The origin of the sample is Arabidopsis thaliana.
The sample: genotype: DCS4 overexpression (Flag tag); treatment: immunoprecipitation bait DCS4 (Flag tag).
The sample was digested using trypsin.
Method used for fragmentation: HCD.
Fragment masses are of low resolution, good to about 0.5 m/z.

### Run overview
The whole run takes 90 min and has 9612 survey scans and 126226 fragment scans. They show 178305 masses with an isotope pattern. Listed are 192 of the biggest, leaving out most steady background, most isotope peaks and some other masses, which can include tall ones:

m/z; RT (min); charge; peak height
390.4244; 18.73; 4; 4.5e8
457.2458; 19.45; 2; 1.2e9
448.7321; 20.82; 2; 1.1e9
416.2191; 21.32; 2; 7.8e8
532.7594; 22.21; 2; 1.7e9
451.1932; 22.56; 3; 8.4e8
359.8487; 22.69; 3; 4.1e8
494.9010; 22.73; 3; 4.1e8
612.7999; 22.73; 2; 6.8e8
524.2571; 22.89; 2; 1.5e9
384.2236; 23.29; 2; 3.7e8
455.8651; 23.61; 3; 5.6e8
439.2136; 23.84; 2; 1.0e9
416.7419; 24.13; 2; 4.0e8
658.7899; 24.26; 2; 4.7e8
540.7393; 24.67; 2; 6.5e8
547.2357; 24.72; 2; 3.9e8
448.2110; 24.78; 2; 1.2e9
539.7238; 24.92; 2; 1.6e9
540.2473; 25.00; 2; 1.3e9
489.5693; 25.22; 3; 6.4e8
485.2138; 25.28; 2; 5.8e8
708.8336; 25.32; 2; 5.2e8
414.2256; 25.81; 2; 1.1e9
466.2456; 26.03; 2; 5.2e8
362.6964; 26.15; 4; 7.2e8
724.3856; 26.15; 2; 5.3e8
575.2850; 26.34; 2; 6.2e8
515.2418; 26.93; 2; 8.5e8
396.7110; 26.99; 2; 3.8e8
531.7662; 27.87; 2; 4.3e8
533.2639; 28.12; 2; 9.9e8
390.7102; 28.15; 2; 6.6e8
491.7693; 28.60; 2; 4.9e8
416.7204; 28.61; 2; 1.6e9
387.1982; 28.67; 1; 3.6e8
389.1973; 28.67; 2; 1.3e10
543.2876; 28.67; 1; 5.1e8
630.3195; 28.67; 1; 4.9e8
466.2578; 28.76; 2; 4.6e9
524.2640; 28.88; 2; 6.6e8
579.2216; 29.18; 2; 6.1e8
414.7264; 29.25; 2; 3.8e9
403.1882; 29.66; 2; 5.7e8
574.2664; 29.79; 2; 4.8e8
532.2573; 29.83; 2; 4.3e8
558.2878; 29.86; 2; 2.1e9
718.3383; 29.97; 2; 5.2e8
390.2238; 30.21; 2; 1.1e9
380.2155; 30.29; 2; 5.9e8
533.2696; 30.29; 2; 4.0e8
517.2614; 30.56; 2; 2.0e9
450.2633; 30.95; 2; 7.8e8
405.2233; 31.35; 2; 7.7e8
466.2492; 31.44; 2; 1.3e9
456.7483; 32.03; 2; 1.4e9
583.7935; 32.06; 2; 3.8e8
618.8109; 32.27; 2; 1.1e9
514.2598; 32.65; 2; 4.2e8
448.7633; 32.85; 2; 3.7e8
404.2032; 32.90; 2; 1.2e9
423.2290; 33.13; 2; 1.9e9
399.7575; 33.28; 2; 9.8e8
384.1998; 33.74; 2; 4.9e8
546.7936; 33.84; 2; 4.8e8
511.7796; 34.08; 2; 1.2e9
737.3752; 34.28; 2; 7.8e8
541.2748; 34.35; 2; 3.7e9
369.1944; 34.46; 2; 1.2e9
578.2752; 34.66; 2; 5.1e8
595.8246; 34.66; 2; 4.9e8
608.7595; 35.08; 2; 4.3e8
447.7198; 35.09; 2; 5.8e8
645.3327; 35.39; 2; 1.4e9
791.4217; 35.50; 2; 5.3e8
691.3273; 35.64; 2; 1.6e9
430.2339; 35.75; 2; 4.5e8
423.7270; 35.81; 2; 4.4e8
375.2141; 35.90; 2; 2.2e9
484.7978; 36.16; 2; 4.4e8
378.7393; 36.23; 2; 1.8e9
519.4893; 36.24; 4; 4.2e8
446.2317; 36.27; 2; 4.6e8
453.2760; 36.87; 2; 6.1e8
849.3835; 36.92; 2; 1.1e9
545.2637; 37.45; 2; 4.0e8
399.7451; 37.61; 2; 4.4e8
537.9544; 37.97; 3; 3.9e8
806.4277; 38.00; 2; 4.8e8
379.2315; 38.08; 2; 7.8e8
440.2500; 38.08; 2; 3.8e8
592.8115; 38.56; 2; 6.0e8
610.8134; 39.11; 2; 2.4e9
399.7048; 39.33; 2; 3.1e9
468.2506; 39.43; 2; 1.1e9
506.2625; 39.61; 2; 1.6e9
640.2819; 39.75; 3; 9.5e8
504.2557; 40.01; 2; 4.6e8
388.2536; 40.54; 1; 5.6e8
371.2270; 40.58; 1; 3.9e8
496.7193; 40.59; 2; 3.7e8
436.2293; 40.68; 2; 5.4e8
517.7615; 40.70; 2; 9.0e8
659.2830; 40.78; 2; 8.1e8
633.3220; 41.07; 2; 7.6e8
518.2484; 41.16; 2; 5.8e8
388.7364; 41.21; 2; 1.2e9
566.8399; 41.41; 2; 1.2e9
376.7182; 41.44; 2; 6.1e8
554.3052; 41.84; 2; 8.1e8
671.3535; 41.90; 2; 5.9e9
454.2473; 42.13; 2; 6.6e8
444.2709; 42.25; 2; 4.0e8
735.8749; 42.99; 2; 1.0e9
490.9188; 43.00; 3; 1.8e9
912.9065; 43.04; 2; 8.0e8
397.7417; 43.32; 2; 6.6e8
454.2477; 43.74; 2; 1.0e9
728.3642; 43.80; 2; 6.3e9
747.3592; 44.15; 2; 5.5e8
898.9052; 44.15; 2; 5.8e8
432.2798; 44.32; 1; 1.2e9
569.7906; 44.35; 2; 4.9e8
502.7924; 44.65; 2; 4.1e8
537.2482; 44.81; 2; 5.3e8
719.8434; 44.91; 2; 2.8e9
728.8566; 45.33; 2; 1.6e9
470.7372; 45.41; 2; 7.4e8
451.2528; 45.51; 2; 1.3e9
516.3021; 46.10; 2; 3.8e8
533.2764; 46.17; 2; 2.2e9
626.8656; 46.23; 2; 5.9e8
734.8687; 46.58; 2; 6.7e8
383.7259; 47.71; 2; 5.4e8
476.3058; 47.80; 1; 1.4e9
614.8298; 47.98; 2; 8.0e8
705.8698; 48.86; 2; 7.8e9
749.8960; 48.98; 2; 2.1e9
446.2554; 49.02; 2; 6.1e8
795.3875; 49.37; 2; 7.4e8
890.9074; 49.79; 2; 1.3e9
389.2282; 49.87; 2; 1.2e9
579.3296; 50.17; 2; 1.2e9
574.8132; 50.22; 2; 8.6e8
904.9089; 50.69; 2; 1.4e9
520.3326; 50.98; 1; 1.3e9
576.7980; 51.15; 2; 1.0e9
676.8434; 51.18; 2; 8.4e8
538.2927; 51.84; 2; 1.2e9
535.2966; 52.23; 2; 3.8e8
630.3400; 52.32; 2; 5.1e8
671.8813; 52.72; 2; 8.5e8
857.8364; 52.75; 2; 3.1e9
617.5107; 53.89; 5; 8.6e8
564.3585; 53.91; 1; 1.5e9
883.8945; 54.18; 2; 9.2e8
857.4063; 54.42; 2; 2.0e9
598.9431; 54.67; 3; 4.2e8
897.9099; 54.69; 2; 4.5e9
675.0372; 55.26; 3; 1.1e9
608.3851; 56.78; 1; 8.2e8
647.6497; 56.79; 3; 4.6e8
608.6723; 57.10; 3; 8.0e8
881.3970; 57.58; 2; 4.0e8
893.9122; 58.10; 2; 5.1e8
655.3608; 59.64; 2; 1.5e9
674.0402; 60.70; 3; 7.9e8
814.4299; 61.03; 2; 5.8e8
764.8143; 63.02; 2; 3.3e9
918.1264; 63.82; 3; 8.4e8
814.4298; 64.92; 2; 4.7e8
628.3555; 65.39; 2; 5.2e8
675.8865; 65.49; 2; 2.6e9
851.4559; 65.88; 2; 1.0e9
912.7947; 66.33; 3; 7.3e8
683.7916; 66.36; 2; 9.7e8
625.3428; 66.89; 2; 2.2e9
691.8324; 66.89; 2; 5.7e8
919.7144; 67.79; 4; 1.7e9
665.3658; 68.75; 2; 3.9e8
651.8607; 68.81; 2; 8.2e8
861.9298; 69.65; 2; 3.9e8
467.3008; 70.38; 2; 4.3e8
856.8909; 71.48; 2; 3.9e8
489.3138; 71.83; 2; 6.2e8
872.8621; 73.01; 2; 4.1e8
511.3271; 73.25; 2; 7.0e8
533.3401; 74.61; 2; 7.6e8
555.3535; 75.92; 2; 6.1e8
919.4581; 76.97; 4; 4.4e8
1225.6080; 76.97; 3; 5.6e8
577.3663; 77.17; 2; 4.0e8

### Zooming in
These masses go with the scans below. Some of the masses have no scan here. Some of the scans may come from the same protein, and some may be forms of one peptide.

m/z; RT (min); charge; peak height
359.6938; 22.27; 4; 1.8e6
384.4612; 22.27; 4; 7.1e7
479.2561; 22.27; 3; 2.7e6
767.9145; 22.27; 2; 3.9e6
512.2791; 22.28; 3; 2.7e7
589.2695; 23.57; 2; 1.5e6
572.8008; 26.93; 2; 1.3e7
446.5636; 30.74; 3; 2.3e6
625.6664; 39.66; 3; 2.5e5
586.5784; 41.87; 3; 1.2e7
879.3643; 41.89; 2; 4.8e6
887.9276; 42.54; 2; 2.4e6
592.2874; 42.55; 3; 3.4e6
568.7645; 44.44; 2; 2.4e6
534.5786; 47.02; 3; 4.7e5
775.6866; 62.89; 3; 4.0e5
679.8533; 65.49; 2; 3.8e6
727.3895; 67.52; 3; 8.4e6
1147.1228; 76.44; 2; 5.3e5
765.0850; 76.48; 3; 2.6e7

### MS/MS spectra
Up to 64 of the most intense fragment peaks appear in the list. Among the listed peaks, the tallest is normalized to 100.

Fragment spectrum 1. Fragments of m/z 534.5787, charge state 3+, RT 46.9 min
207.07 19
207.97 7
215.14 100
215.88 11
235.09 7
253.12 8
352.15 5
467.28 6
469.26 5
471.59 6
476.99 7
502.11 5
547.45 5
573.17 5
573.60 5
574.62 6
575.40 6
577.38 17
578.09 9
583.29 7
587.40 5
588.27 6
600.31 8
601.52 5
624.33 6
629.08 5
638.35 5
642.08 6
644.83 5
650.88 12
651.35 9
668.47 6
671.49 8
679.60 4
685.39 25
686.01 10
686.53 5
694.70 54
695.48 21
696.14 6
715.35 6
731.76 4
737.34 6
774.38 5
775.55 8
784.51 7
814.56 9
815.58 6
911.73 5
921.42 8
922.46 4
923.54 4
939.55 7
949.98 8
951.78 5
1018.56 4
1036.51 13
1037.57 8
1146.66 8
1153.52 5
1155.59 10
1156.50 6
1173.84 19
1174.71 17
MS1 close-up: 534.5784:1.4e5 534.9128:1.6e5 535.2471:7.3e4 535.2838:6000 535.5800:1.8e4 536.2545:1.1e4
First choice: TLSFSDHEAFDHPV
How sure: 99%
Could also be: none close
Source protein: Tetratricopeptide repeat (TPR)-like superfamily protein (TRAPPC8, F4KCR0)
Assignments: 352.15 [y_3], 467.28 [y_4], 685.39 [y_6], 814.56 [y_7], 1153.52 [y_10], 577.38 [y_10 2+], 650.88 [y_11 2+], 651.35 [b_6], 215.14 [y_2 or b_2], 694.70 [y_12 2+ or b_12 2+]

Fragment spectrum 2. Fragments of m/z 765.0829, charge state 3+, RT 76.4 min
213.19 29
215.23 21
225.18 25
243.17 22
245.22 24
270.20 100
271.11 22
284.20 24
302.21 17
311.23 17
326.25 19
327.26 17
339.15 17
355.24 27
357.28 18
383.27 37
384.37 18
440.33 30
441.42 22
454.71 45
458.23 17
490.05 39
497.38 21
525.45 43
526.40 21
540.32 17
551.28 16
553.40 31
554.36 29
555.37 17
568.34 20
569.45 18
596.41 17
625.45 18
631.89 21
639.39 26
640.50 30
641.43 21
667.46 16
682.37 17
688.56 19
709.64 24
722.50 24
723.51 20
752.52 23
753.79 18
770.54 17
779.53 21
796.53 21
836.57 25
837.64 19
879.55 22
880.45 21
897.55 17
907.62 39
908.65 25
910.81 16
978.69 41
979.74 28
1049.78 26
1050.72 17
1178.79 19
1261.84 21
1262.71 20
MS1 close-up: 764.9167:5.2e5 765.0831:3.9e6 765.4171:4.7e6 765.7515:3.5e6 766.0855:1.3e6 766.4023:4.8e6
First choice: VAVIGGGPAGGAAAETLAQGGIETIL
How sure: 99%
Could also be: none close
Source protein: Geranylgeranyl diphosphate reductase, chloroplastic (CHLP, Q9CA67)
Assignments: 245.22 [y_2], 270.20 [b_3], 383.27 [b_4], 440.33 [b_5], 497.38 [b_6], 722.50 [b_9], 779.53 [b_10], 836.57 [b_11], 907.62 [b_12], 978.69 [b_13], 490.05 [b_13 2+], 525.45 [b_14 2+], 1178.79 [b_15], 640.50 [b_16 2+], 796.53 [b_19 2+], 879.55 [a_12], 908.65 [b_12 isotope], 979.74 [b_13 isotope]

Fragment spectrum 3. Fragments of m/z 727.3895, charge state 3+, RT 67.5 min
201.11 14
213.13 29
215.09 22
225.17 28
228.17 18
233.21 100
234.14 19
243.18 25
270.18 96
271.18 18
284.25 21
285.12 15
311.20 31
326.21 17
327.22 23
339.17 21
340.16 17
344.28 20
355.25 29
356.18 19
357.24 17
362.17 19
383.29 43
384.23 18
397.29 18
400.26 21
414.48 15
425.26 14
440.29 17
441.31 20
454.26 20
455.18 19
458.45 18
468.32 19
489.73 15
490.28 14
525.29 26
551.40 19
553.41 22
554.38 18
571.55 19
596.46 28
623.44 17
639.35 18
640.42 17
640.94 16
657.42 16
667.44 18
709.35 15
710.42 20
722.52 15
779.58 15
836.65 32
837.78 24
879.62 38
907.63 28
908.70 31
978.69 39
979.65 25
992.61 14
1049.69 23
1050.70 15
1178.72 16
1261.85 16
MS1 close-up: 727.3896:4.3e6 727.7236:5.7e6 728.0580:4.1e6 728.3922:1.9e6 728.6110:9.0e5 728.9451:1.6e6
Compared with scan 2, the neutral mass is about 113.08 Da lighter. Recurring here: that scan's b_3, b_4, b_9, b_10, b_11, b_12, b_13 and b_15.
First choice: VAVIGGGPAGGAAAETLAQGGIETI
How sure: 99%
Could also be: none close
Source protein: Geranylgeranyl diphosphate reductase, chloroplastic (CHLP, Q9CA67)
Assignments: 233.21 [y_2], 270.18 [b_3], 383.29 [b_4], 722.52 [b_9], 779.58 [b_10], 836.65 [b_11], 907.63 [b_12], 978.69 [b_13], 1049.69 [b_14], 1178.72 [b_15], 344.28 [y_3-H2O], 979.65 [b_13 isotope], 1050.70 [b_14 isotope]

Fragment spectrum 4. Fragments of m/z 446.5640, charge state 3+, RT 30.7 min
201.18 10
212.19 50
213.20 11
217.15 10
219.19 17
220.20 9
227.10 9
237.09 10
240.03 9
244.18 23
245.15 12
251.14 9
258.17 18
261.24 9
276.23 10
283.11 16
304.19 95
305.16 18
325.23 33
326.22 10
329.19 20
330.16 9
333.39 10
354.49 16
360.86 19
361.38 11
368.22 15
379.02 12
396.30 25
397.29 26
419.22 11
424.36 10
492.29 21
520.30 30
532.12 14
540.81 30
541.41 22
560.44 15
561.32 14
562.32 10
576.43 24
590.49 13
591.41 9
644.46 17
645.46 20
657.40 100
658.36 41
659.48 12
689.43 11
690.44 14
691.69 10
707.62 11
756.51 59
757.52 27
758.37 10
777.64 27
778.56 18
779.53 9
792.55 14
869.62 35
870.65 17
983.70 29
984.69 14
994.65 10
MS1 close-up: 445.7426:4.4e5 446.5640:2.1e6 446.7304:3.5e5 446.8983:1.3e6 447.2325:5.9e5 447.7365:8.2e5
First choice: SVAPNLVHTDER
How sure: 99%
Could also be: none close
Source protein: NADH dehydrogenase [ubiquinone] iron-sulfur protein 1, mitochondrial (EMB1467, Q9FGI6)
Assignments: 304.19 [y_2], 419.22 [y_3], 520.30 [y_4], 657.40 [y_5], 756.51 [y_6], 379.02 [y_6 2+], 869.62 [y_7], 983.70 [y_8], 492.29 [y_8 2+], 540.81 [y_9 2+], 576.43 [y_10 2+], 258.17 [b_3], 658.36 [y_5 isotope], 757.52 [y_6 isotope], 870.65 [y_7 isotope], 984.69 [y_8 isotope]

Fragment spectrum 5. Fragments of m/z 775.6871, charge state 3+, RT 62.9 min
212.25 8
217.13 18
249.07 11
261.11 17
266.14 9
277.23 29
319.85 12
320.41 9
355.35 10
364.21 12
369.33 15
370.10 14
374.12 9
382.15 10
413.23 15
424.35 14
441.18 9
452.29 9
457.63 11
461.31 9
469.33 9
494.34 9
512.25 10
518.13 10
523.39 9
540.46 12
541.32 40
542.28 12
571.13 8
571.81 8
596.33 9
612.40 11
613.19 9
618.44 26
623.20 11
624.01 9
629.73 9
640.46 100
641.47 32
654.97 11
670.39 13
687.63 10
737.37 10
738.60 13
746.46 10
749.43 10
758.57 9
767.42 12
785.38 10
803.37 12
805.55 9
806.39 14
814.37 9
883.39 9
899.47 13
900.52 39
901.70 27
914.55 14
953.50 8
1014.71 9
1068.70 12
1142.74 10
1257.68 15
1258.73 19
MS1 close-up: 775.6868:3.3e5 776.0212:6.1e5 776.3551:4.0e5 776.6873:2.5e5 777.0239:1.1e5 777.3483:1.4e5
First choice: AGHFQVPYLEDPNTGVAM[Oxidation]FES
How sure: 99%
Could also be: none close
Source protein: GST N-terminal domain-containing protein (Q8LAP7)
Assignments: 382.15 [y_3], 266.14 [b_3], 413.23 [b_4], 541.32 [b_5], 640.46 [b_6], 737.37 [b_7], 369.33 [b_7 2+], 900.52 [b_8], 1142.74 [b_10], 571.81 [b_10 2+], 1257.68 [b_11], 785.38 [b_14 2+], 217.13 [y_2-H2O], 364.21 [y_3-H2O], 953.50 [y_9-H2O], 612.40 [a_6], 542.28 [b_5 isotope], 641.47 [b_6 isotope], 901.70 [b_8 isotope]

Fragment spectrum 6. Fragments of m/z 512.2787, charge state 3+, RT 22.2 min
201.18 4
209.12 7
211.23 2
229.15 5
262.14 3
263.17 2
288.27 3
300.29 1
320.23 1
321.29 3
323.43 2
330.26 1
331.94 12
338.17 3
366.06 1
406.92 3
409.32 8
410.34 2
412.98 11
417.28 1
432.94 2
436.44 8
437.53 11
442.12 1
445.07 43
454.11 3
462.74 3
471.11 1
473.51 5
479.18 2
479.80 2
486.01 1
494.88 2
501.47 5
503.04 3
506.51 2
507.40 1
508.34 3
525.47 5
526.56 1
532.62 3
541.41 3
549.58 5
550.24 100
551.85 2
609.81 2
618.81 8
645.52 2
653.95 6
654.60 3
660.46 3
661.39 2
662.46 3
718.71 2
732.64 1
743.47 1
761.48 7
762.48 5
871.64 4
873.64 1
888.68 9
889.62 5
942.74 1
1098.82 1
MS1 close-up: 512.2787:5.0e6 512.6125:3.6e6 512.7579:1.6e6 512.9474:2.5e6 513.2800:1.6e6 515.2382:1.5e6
First choice: VEAHPIPEHPRPR
How sure: 99%
Could also be: none close
Source protein: Geranylgeranyl diphosphate reductase, chloroplastic (CHLP, Q9CA67)
Assignments: 525.47 [y_4], 662.46 [y_5], 888.68 [y_7], 445.07 [y_7 2+], 501.47 [y_8 2+], 550.24 [y_9 2+], 618.81 [y_10 2+], 412.98 [y_10 3+], 653.95 [y_11 2+], 718.71 [y_12 2+], 229.15 [b_2], 437.53 [b_8 2+], 508.34 [y_4-NH3], 211.23 [b_2-H2O], 201.18 [a_2], 409.32 [a_4], 331.94 [y_5 2+ or b_9-H2O 3+], 526.56 [y_4 isotope], 889.62 [y_7 isotope]

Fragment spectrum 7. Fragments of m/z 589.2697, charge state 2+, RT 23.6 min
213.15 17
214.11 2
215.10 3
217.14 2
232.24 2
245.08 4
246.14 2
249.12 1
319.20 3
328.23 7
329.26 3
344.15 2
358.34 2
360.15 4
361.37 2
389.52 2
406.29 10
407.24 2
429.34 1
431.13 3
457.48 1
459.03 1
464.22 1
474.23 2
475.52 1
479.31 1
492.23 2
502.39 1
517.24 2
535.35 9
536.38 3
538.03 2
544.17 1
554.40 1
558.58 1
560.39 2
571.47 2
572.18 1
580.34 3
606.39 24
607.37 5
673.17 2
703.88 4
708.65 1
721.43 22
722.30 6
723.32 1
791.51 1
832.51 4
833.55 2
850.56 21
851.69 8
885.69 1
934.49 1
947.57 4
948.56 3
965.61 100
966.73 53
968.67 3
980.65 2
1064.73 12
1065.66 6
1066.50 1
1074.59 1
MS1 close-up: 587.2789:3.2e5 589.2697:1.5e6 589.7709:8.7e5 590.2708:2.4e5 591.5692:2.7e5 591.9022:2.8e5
First choice: LVDEDAESSGR
How sure: 99%
Could also be: none close
Source protein: ARM repeat superfamily protein (At1g12930, F4HNZ9)
Assignments: 319.20 [y_3], 406.29 [y_4], 535.35 [y_5], 606.39 [y_6], 721.43 [y_7], 850.56 [y_8], 965.61 [y_9], 1064.73 [y_10], 213.15 [b_2], 328.23 [b_3], 517.24 [y_5-H2O], 832.51 [y_8-H2O], 947.57 [y_9-H2O], 580.34 [prec-H2O 2+], 407.24 [y_4 isotope], 536.38 [y_5 isotope], 607.37 [y_6 isotope], 722.30 [y_7 isotope], 833.55 [y_8-H2O isotope], 851.69 [y_8 isotope], 966.73 [y_9 isotope], 1065.66 [y_10 isotope]

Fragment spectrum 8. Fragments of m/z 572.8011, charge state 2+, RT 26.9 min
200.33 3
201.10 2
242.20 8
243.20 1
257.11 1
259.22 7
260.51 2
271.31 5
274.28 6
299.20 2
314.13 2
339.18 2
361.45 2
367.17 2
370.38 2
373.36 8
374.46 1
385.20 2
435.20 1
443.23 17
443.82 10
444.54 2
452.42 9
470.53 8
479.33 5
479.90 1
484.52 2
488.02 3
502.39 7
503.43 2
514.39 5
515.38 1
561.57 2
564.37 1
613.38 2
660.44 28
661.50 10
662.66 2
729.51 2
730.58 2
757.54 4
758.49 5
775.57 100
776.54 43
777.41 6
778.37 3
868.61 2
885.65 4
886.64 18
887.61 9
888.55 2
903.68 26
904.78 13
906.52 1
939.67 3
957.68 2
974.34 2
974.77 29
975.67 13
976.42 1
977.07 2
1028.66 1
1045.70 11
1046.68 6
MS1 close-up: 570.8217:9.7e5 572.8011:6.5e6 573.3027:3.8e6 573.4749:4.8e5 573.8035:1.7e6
First choice: KIQNEASNLQ
How sure: 95%
Could also be: none close
Source protein: ARM repeat superfamily protein (At1g12930, F4HNZ9)
Assignments: 775.57 [y_7], 903.68 [y_8], 370.38 [b_3], 484.52 [b_4], 514.39 [y_5-H2O], 757.54 [y_7-H2O], 758.49 [y_7-NH3], 886.64 [y_8-NH3], 776.54 [y_7 isotope], 887.61 [y_8-NH3 isotope], 904.78 [y_8 isotope]

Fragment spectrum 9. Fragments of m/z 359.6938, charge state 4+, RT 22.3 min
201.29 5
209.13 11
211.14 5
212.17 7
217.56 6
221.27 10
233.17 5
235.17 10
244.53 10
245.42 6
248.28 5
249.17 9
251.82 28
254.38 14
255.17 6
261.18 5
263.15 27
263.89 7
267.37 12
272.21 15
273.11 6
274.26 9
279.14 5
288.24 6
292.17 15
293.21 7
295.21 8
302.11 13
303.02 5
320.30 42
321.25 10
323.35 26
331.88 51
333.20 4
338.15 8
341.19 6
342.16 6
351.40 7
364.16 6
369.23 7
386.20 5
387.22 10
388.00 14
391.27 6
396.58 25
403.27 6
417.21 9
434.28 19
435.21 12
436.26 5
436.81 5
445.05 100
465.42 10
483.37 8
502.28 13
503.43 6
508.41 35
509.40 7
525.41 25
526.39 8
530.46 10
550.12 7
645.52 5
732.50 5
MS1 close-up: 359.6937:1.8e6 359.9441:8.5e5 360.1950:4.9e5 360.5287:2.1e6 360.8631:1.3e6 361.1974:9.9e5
First choice: EAHPIPEHPRPR
How sure: 99%
Could also be: none close
Source protein: Geranylgeranyl diphosphate reductase, chloroplastic (CHLP, Q9CA67)
Assignments: 272.21 [y_2], 525.41 [y_4], 263.15 [y_4 2+], 331.88 [y_5 2+], 396.58 [y_6 2+], 445.05 [y_7 2+], 338.15 [b_3], 323.35 [b_6 2+], 508.41 [y_4-NH3], 320.30 [b_3-H2O], 417.21 [b_4-H2O], 509.40 [y_4-NH3 isotope], 526.39 [y_4 isotope]

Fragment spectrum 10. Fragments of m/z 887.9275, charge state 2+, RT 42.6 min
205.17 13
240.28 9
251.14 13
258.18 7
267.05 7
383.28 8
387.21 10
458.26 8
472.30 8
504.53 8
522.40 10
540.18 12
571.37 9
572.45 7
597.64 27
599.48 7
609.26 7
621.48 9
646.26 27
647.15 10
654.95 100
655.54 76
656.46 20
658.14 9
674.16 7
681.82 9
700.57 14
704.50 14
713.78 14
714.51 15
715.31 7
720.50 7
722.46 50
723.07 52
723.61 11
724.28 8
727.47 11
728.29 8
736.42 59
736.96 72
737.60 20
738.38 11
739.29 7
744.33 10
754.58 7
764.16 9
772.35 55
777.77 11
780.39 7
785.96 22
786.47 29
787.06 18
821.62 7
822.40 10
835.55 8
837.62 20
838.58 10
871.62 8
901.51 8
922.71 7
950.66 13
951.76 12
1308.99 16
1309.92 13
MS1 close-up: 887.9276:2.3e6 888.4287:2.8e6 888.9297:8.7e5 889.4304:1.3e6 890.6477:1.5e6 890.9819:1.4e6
First choice: KEEAIEHLGADDYVVS
How sure: 99%
Could also be: none close
Source protein: Cinnamyl alcohol dehydrogenase 4 (CAD4, P48523)
Assignments: 205.17 [y_2], 258.18 [b_2], 458.26 [b_4], 571.37 [b_5], 700.57 [b_6], 837.62 [b_7], 950.66 [b_8], 504.53 [b_9 2+], 540.18 [b_10 2+], 597.64 [b_11 2+], 654.95 [b_12 2+], 736.42 [b_13 2+], 835.55 [b_15 2+], 240.28 [b_2-H2O], 922.71 [a_8], 838.58 [b_7 isotope]

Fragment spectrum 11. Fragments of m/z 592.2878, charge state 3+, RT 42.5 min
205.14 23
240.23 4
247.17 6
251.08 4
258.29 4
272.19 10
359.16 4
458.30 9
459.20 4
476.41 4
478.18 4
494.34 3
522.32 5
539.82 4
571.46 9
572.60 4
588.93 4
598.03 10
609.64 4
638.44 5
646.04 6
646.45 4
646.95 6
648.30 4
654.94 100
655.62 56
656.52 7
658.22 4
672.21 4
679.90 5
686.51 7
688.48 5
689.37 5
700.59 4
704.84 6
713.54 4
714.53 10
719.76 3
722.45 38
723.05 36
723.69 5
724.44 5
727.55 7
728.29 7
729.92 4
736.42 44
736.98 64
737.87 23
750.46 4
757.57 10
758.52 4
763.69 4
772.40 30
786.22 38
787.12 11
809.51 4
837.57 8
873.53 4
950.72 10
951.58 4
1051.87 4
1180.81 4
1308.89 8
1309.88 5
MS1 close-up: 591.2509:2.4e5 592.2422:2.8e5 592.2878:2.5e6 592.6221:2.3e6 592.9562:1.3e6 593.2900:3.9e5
Same neutral mass as scan 10, at another charge and at about the same time. The peaks in common include that scan's b_5, b_6, b_7, b_8, b_10 2+, b_12 2+, b_13 2+ and y_2.
First choice: KEEAIEHLGADDYVVS
How sure: 99%
Could also be: none close
Source protein: Cinnamyl alcohol dehydrogenase 4 (CAD4, P48523)
Assignments: 205.14 [y_2], 258.29 [b_2], 458.30 [b_4], 571.46 [b_5], 700.59 [b_6], 837.57 [b_7], 950.72 [b_8], 539.82 [b_10 2+], 1308.89 [b_12], 654.94 [b_12 2+], 736.42 [b_13 2+], 786.22 [b_14 2+], 240.23 [b_2-H2O], 572.60 [b_5 isotope], 951.58 [b_8 isotope], 1309.88 [b_12 isotope]

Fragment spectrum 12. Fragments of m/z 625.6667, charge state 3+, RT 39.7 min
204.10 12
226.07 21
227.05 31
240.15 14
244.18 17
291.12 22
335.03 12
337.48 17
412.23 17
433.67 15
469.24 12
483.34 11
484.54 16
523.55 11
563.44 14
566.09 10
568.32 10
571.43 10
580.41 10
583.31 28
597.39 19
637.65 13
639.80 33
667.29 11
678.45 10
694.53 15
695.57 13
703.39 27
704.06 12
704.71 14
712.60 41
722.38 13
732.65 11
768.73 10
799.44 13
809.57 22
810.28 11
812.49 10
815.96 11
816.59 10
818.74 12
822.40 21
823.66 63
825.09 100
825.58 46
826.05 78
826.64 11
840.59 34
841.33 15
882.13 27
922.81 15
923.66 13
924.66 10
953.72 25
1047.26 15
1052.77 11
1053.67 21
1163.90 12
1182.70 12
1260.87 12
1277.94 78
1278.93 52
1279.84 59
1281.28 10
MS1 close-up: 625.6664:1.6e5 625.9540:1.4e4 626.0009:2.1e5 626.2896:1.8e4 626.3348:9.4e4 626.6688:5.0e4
First choice: IINEKPQVIQEYESGK
How sure: 50%
Could also be: LINEKPQVIQEYESGK, 50%
I/L variants: identical fragment masses.
Source protein: Multiprotein-bridging factor 1a (MBF1A, Q9SJI8) (or a close relative)
Assignments, assuming the first: 583.31 [y_5], 712.60 [y_6], 840.59 [y_7], 953.72 [y_8], 1052.77 [y_9], 1277.94 [y_11], 639.80 [y_11 2+], 825.09 [y_14 2+], 823.66 [b_7], 922.81 [b_8], 1163.90 [b_10], 694.53 [y_6-H2O or y_12-H2O 2+], 1278.93 [y_11 isotope]

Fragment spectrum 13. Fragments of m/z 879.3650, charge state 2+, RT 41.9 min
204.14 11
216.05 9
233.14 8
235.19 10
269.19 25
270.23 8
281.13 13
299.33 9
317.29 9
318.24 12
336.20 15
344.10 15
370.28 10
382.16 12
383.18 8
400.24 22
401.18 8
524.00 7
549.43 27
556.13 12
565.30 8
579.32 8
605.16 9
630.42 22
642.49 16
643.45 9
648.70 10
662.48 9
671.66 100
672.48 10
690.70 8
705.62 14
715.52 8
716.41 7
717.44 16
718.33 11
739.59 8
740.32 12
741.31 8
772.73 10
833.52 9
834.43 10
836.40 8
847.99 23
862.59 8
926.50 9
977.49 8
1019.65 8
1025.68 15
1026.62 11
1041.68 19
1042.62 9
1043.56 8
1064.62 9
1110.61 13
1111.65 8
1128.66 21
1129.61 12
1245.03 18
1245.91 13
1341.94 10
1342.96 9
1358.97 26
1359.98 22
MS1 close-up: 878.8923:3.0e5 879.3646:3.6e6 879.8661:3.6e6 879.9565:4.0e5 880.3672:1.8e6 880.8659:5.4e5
First choice: M[Oxidation]DHPENWDSPYTLH
How sure: 98%
Could also be: none close
Source protein: Geranylgeranyl diphosphate reductase, chloroplastic (CHLP, Q9CA67)
Assignments: 269.19 [y_2], 370.28 [y_3], 630.42 [y_5], 717.44 [y_6], 400.24 [b_3], 740.32 [b_6], 926.50 [b_7], 1128.66 [b_9], 739.59 [y_12-H2O 2+], 382.16 [b_3-H2O], 1110.61 [b_9-H2O], 235.19 [a_2], 401.18 [b_3 isotope], 1111.65 [b_9-H2O isotope], 1129.61 [b_9 isotope]

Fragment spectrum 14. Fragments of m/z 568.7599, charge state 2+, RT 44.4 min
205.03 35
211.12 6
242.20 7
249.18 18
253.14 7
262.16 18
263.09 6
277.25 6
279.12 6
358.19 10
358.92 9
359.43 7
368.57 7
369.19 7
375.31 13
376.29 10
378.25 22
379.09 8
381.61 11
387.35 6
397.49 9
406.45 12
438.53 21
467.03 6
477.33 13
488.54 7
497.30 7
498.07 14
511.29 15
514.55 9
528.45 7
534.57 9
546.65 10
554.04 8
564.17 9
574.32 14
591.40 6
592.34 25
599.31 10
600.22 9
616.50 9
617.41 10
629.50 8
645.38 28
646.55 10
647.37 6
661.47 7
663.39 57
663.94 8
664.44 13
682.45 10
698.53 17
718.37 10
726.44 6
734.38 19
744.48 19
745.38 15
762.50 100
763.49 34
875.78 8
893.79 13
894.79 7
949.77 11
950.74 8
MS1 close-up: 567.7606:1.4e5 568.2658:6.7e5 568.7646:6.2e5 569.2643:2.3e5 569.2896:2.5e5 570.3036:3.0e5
First choice: TM[Oxidation]EVDAVIGAD
How sure: 99%
Could also be: none close
Source protein: Geranylgeranyl diphosphate reductase, chloroplastic (CHLP, Q9CA67)
Assignments: 205.03 [y_2], 262.16 [y_3], 375.31 [y_4], 249.18 [b_2], 378.25 [b_3], 477.33 [b_4], 592.34 [b_5], 663.39 [b_6], 762.50 [b_7], 574.32 [b_5-H2O], 645.38 [b_6-H2O], 744.48 [b_7-H2O], 379.09 [b_3 isotope], 646.55 [b_6-H2O isotope], 763.49 [b_7 isotope]

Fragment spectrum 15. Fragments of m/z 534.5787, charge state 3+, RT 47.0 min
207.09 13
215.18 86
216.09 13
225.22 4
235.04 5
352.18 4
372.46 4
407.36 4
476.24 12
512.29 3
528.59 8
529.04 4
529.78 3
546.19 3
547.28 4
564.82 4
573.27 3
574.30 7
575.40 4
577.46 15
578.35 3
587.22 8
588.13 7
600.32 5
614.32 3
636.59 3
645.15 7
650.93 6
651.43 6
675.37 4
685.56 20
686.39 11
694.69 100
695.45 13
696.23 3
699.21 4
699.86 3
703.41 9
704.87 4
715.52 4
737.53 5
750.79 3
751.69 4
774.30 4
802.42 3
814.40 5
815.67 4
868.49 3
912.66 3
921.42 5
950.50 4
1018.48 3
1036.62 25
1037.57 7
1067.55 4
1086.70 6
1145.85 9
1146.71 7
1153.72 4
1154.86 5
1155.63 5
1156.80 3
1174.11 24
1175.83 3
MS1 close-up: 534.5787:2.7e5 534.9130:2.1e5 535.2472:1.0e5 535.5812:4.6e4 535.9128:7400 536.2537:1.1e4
The same precursor as scan 1 and at about the same time. Recurring here: that scan's b_6, y_3, y_7, y_10, y_10 2+ and y_11 2+.
First choice: TLSFSDHEAFDHPV
How sure: 99%
Could also be: none close
Source protein: Tetratricopeptide repeat (TPR)-like superfamily protein (TRAPPC8, F4KCR0)
Assignments: 352.18 [y_3], 614.32 [y_5], 814.40 [y_7], 476.24 [y_8 2+], 1153.72 [y_10], 577.46 [y_10 2+], 650.93 [y_11 2+], 651.43 [b_6], 215.18 [y_2 or b_2], 694.69 [y_12 2+ or b_12 2+], 528.59 [prec-H2O 3+]

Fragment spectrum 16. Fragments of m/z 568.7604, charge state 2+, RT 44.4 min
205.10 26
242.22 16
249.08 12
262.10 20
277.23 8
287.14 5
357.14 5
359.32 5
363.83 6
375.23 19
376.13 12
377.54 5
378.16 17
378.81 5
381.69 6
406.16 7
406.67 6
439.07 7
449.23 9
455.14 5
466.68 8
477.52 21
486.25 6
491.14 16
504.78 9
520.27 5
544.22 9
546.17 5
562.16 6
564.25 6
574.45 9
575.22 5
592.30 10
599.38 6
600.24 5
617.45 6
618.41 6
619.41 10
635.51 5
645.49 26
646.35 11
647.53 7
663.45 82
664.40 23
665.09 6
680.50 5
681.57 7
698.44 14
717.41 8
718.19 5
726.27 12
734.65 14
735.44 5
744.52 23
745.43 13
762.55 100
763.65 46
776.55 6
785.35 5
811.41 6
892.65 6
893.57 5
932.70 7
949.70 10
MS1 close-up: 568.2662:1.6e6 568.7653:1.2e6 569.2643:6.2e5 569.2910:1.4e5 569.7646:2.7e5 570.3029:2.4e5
The same precursor as scan 14 and at about the same time. The peaks in common include that scan's b_2, b_3, b_5, b_6, b_7, y_2, y_3 and y_4.
First choice: TM[Oxidation]EVDAVIGAD
How sure: 99%
Could also be: none close
Source protein: Geranylgeranyl diphosphate reductase, chloroplastic (CHLP, Q9CA67)
Assignments: 205.10 [y_2], 262.10 [y_3], 375.23 [y_4], 249.08 [b_2], 378.16 [b_3], 592.30 [b_5], 663.45 [b_6], 762.55 [b_7], 357.14 [y_4-H2O], 449.23 [a_4], 564.25 [a_5], 664.40 [b_6 isotope], 763.65 [b_7 isotope]

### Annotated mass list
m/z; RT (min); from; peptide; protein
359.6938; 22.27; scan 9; EAHPIPEHPRPR; CHLP
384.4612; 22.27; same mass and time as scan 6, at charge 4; VEAHPIPEHPRPR; CHLP
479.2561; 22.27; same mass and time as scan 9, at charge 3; EAHPIPEHPRPR; CHLP
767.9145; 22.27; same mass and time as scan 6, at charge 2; VEAHPIPEHPRPR; CHLP
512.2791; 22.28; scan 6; VEAHPIPEHPRPR; CHLP
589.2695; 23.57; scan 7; LVDEDAESSGR; ARM repeat superfamily protein (F4HNZ9)
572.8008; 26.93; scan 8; KIQNEASNLQ; ARM repeat superfamily protein (F4HNZ9)
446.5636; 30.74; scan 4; SVAPNLVHTDER; EMB1467
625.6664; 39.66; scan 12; IINEKPQVIQEYESGK (I or L uncertain); MBF1A (or a close relative)
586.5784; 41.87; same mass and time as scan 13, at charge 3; M[Oxidation]DHPENWDSPYTLH; CHLP
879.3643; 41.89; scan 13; M[Oxidation]DHPENWDSPYTLH; CHLP
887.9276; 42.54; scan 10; KEEAIEHLGADDYVVS; CAD4
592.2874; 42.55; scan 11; KEEAIEHLGADDYVVS; CAD4
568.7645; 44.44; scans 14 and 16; TM[Oxidation]EVDAVIGAD; CHLP
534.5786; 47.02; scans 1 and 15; TLSFSDHEAFDHPV; TRAPPC8
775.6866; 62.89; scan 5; AGHFQVPYLEDPNTGVAM[Oxidation]FES; GST N-terminal domain-containing protein (Q8LAP7)
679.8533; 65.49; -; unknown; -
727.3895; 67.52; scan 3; VAVIGGGPAGGAAAETLAQGGIETI; CHLP
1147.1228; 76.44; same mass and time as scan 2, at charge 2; VAVIGGGPAGGAAAETLAQGGIETIL; CHLP
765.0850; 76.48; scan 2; VAVIGGGPAGGAAAETLAQGGIETIL; CHLP

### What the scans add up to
- Scans 2, 3, 6, 9, 13, 14 and 16: 6 peptides of Geranylgeranyl diphosphate reductase, chloroplastic (CHLP, Q9CA67). These scans cover residues 58-83, 173-186, 202-212 and 310-322 of its 467 residues.
- Scans 7 and 8: 2 peptides of ARM repeat superfamily protein (At1g12930, F4HNZ9). These scans cover residues 68-77 and 613-623 of its 1005 residues.